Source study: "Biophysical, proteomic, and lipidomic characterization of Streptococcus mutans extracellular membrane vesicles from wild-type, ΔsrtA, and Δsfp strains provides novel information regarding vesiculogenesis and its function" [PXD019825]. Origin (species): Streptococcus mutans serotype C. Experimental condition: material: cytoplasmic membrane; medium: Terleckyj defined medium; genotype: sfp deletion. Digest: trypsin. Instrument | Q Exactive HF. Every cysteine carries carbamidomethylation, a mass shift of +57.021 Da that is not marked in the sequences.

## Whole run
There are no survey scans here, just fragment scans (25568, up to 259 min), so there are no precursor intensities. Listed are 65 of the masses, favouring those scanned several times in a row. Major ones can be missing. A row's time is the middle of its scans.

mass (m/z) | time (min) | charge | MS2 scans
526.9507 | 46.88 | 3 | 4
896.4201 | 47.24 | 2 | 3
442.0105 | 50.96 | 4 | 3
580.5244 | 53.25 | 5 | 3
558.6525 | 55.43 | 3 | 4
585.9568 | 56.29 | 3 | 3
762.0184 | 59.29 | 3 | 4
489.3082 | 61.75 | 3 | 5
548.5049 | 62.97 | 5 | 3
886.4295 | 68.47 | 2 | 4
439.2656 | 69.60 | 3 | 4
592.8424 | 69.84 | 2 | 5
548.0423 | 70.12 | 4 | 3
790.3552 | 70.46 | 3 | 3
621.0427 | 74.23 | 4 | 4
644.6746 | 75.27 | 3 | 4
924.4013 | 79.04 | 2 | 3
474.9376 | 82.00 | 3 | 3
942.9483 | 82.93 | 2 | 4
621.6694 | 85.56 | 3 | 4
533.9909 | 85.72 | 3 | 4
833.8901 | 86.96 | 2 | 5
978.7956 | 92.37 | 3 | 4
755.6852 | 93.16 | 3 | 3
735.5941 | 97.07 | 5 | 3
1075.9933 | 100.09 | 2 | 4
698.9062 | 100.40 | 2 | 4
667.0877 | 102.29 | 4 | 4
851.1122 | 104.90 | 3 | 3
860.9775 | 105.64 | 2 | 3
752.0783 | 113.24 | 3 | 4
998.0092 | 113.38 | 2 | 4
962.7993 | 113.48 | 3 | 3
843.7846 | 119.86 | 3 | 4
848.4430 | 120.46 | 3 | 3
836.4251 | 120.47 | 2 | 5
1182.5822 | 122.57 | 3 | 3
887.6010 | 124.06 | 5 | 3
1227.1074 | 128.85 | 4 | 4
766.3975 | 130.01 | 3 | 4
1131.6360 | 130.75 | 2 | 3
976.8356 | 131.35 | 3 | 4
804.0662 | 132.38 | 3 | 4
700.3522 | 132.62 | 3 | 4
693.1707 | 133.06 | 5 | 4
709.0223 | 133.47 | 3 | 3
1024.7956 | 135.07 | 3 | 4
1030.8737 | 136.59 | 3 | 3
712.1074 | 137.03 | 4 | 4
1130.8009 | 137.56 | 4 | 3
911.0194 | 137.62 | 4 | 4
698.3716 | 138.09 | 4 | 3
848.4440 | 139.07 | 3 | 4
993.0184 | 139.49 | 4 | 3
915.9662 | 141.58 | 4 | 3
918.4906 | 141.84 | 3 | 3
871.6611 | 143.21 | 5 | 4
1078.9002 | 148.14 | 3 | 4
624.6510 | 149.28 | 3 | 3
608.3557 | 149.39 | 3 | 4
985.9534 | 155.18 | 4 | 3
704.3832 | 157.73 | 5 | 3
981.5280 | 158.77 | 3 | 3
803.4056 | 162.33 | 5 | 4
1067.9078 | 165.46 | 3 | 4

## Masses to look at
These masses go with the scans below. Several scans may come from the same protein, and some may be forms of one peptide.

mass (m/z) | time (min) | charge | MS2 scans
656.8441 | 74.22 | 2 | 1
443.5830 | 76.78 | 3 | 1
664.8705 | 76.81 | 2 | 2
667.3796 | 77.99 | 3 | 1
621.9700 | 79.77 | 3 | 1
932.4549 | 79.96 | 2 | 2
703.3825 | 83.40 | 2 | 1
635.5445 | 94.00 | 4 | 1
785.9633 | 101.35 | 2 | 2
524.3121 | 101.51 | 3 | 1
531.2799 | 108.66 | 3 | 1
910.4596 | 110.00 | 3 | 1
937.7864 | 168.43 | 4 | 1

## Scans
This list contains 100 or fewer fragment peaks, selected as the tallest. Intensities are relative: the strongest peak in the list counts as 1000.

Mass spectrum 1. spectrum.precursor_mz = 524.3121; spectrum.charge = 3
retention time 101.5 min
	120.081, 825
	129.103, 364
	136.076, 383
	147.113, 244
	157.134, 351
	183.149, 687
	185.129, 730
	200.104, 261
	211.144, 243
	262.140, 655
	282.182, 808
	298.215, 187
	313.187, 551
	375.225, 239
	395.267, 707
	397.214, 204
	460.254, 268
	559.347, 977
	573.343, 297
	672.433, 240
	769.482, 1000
Fragment assignments:
ion	m/z
immonium F	120.081
y1-H2O	129.103
y1	147.113
a2	157.134
internal PI-CO	183.149
b2	185.129
internal AQ	200.104
internal PI	211.144
y2	262.140
internal PIA	282.182
internal IAI	298.215
b3	313.187
y3	375.225
internal PIAI	395.267
b4	460.254
y5	559.347
b5	573.343
y6	672.433
y7	769.482
Top hit: LAQFLQTPIAIIDK (confident, 99%)

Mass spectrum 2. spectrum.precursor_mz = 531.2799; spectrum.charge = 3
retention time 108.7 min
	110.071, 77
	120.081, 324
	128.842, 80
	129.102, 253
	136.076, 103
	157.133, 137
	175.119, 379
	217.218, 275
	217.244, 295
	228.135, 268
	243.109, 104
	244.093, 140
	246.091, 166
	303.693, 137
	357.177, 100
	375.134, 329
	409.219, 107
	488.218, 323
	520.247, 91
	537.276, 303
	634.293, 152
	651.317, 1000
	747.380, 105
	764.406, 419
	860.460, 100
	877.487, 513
Fragment assignments:
ion	m/z
immonium Y	136.076
y1	175.119
internal VQ	228.135
internal NQ	243.109
internal NE	244.093
b2	246.091
internal NEL	357.177
b3	375.134
y3	409.219
b4	488.218
y4-NH3	520.247
y4	537.276
y5-NH3	634.293
y5	651.317
y6-NH3	747.380
y6	764.406
y7-NH3	860.460
y7	877.487
Top hit: MNELVQLLNQYAR (confident, 99%)

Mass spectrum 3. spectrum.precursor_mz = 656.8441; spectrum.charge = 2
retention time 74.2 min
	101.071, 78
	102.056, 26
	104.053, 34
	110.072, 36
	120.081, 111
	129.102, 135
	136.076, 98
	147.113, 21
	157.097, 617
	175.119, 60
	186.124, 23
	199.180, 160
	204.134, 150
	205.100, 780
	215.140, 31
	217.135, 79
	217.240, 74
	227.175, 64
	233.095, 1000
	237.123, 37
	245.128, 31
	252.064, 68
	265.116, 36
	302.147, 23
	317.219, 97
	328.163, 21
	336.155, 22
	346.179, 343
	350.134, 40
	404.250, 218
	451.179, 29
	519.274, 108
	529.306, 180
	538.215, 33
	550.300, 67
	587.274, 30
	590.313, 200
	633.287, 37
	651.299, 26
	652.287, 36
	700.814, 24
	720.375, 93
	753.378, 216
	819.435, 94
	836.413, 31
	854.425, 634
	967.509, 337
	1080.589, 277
Fragment assignments:
ion	m/z
immonium M	104.053
y1-H2O	129.102
immonium Y	136.076
y1	147.113
y2-H2O	186.124
internal LI-CO	199.180
y2	204.134
a2	205.100
internal IT	215.140
internal LI	227.175
b2	233.095
internal TY-CO	237.123
internal TY	265.116
y3	317.219
internal TYA	336.155
b3	346.179
internal YAD	350.134
y4	404.250
internal TYAD	451.179
y5	519.274
y6	590.313
y7	753.378
y8-H2O	836.413
y8	854.425
y9	967.509
y10	1080.589
Top hit: TMLITYADSLGK (confident, 99%)

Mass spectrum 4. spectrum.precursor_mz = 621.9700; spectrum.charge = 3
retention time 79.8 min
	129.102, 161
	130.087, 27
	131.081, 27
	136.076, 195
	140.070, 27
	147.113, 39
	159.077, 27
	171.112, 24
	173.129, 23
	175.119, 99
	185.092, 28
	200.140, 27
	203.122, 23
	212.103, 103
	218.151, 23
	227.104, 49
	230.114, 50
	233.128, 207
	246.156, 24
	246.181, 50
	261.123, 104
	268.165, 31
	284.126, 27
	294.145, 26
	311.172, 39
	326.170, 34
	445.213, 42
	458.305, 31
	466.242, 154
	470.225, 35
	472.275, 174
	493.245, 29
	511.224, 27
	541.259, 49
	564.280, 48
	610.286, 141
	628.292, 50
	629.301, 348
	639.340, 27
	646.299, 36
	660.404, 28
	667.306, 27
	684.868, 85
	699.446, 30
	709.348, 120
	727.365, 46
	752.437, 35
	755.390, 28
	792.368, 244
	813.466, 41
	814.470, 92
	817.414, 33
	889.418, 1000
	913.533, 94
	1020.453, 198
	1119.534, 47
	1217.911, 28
Fragment assignments:
ion	m/z
a2	131.081
immonium Y	136.076
b2	159.077
y1	175.119
b3-H2O	212.103
b3	230.114
internal PY-CO	233.128
y2	246.156
internal PY	261.123
y7^2	445.213
y4	466.242
b6-H2O	541.259
b7-H2O	628.292
y5	629.301
b7	646.299
b8-H2O	727.365
y6	792.368
y7	889.418
y8	1020.453
y9	1119.534
Top hit: ASAETVSVVMPYYGYAR (confident, 99%)

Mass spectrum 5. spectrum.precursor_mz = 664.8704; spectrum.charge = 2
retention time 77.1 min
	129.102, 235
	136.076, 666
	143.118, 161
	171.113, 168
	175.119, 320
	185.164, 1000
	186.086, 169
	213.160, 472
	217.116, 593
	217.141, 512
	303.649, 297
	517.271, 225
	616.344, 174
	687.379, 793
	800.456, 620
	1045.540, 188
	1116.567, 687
Fragment assignments:
ion	m/z
internal VA-CO	143.118
internal VA	171.113
y1	175.119
a2	185.164
internal AN	186.086
b2	213.160
y5	517.271
y6	616.344
y7	687.379
y8	800.456
y10	1045.540
y11	1116.567
Top hit: LVANMLAVAGVDR (confident, 99%)

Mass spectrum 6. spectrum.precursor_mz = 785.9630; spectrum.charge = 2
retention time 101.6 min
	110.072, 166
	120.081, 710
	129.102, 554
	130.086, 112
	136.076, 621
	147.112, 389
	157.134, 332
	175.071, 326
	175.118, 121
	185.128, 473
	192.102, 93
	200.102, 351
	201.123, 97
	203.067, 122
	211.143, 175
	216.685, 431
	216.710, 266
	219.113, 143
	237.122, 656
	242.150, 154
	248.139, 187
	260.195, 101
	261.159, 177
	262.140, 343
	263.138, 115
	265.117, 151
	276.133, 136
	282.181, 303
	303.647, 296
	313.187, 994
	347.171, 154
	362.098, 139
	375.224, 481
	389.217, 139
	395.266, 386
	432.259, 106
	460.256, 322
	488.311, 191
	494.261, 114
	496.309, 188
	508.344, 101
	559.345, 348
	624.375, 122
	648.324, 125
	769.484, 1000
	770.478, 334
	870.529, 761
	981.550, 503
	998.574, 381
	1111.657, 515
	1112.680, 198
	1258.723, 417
Same neutral mass as scan 1, in a different charge state and at about the same time. The peaks in common include that scan's b2, b3, b4, y1, y2, y3, y5 and y7.
Fragment assignments:
ion	m/z
immonium F	120.081
y1-H2O	129.102
y1-NH3	130.086
y1	147.112
a2	157.134
b2	185.128
internal AQ	200.102
internal PI	211.143
internal LQ	242.150
internal QF-CO	248.139
internal FL	261.159
y2	262.140
internal QF	276.133
internal PIA	282.181
b3	313.187
internal AQF	347.171
y3	375.224
internal QFL	389.217
internal PIAI	395.266
a4	432.259
b4	460.256
y4	488.311
y5	559.345
y7	769.484
y8	870.529
Top hit: LAQFLQTPIAIIDK (confident, 99%)

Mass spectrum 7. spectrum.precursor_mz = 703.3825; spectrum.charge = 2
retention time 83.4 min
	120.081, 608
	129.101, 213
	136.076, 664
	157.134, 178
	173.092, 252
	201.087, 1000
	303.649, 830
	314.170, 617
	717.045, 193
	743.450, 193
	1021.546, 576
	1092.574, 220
Fragment assignments:
ion	m/z
y1-H2O	129.101
immonium Y	136.076
a2	173.092
b2	201.087
b3	314.170
y9	1021.546
y10	1092.574
Top hit: AELAYDIDGVVIK (probable, 90%)

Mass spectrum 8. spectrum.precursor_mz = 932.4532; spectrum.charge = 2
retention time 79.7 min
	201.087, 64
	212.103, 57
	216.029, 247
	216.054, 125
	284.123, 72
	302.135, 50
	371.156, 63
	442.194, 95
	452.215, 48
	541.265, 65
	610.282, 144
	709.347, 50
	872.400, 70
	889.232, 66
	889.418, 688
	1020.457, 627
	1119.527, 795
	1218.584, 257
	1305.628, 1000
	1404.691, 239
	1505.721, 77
The same neutral mass as scan 4, at another charge and at about the same time. Recurring here: that scan's y7, y8 and y9.
Fragment assignments:
ion	m/z
internal AE	201.087
b3-H2O	212.103
internal AET-H2O	284.123
internal AET	302.135
b5-H2O	442.194
b6-H2O	541.265
y7	889.418
y8	1020.457
y9	1119.527
y10	1218.584
y11	1305.628
y12	1404.691
Top hit: ASAETVSVVMPYYGYAR (probable, 90%)

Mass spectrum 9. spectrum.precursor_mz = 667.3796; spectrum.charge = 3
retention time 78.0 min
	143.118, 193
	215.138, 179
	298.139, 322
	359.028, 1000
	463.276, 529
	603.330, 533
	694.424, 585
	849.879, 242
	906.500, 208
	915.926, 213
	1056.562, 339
Fragment assignments:
ion	m/z
b6	694.424
y9	1056.562
Top hit: VRDIPLHLPENIDLTVR (possible, 60%)

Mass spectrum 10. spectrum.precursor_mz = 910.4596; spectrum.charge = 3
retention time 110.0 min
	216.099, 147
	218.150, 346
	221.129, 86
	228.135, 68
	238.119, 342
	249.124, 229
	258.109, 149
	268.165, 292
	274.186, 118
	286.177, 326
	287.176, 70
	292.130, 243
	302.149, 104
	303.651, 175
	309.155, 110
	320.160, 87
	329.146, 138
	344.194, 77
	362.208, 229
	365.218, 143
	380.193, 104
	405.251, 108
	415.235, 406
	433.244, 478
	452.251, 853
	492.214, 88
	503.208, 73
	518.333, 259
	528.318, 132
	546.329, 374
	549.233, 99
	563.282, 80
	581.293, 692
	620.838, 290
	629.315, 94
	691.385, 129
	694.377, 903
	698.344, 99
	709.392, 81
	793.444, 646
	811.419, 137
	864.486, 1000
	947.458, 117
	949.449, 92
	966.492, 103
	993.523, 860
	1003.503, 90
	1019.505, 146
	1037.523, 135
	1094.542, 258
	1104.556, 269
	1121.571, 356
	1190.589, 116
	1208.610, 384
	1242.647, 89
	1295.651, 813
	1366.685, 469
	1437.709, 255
Fragment assignments:
ion	m/z
internal SQ	216.099
y2	218.150
internal TF-CO	221.129
internal TF	249.124
internal QE	258.109
b3-H2O	268.165
b3	286.177
internal YQ	292.130
internal ATF-H2O	302.149
internal ATF	320.160
internal QEA	329.146
internal TFI-H2O	344.194
internal TFI	362.208
y3	365.218
a4	405.251
b4-H2O	415.235
b4	433.244
y4	452.251
a5	518.333
b5-H2O	528.318
b5	546.329
y5-H2O	563.282
y5	581.293
b6-H2O	691.385
y6	694.377
b6	709.392
y7	793.444
y8	864.486
b8	966.492
y9	993.523
b9-H2O	1019.505
b9	1037.523
b10	1094.542
y10-NH3	1104.556
y10	1121.571
y11-H2O	1190.589
y11	1208.610
y12	1295.651
y13	1366.685
y14	1437.709
Top hit: LATFIYQEAGPTAASSQEAVLESFAK (confident, 99%)

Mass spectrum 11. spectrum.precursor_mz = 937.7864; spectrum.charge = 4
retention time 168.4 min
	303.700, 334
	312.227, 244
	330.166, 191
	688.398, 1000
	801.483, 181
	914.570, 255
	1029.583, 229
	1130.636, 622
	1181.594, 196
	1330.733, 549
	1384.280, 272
Fragment assignments:
ion	m/z
b3	312.227
internal LDT	330.166
y6	688.398
y7	801.483
y8	914.570
y9	1029.583
y10	1130.636
y12	1330.733
Top hit: LVVLDTIDLPEEKLIDKIEQISITDLISEAIIR (possible, 60%)

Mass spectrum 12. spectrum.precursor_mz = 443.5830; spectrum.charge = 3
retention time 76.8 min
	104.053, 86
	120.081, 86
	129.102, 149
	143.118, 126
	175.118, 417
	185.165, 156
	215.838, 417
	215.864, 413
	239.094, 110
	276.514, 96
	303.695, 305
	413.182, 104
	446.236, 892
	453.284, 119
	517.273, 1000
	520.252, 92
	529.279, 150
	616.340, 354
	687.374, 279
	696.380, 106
Same neutral mass as scan 5, in a different charge state and at about the same time. Recurring here: that scan's y1, y5, y6 and y7.
Fragment assignments:
ion	m/z
immonium M	104.053
y1	175.118
a2	185.165
y4	446.236
y5	517.273
b5	529.279
y6	616.340
y7	687.374
b7-NH3	696.380
Top hit: LVANMLAVAGVDR (confident, 99%)

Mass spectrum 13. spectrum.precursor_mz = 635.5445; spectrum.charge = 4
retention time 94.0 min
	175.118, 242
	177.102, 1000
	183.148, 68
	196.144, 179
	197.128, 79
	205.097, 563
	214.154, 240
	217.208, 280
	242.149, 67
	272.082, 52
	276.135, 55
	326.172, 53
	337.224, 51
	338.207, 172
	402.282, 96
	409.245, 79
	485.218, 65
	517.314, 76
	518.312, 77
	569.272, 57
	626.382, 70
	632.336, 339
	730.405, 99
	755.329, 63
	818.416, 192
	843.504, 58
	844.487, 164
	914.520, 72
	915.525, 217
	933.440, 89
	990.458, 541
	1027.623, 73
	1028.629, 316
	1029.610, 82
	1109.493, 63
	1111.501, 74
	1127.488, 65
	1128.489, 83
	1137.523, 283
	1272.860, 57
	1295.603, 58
Fragment assignments:
ion	m/z
y1	175.118
a2	177.102
b2	205.097
b3	276.135
internal PID	326.172
y3	402.282
y4	517.314
y9^2	569.272
y5	632.336
y6	818.416
y7	933.440
y8	990.458
y9	1137.523
y11	1295.603
Top hit: GFAPIDYHEVDSAFGDWDDVKR (confident, 99%)

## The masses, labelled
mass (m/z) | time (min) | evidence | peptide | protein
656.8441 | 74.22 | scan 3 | TMLITYADSLGK | gtfA
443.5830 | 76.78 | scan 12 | LVANMLAVAGVDR | prs1
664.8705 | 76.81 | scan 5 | LVANMLAVAGVDR | prs1
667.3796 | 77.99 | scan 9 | VRDIPLHLPENIDLTVR (uncertain) | ligA, if the peptide is right
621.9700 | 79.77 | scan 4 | ASAETVSVVMPYYGYAR | prs1
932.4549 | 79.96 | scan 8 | ASAETVSVVMPYYGYAR | prs1
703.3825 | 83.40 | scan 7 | AELAYDIDGVVIK | ligA
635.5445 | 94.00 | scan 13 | GFAPIDYHEVDSAFGDWDDVKR | a variant or close relative of gtfA
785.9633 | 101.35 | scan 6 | LAQFLQTPIAIIDK | prs1
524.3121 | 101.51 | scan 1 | LAQFLQTPIAIIDK | prs1
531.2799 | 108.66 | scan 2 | MNELVQLLNQYAR | ligA
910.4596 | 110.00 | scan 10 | LATFIYQEAGPTAASSQEAVLESFAK | ligA
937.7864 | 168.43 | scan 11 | LVVLDTIDLPEEKLIDKIEQISITDLISEAIIR (uncertain) | prs1, if the peptide is right

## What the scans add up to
- Scans 1, 4, 5, 6, 8 and 12: 3 peptides of Ribose-phosphate pyrophosphokinase 1 (prs1, Q8DWM2). These scans cover residues 82-98, 113-125 and 183-196 of its 322 residues. Scan 11 may belong here too.
- Scans 2, 7 and 10: 3 peptides of DNA ligase (ligA, Q8DT49). These scans cover residues 5-17, 211-236 and 266-278 of its 652 residues. Scan 9 may belong here too.
- Scans 3 and 13: 2 peptides of Sucrose phosphorylase (gtfA, P10249) or of its close relatives.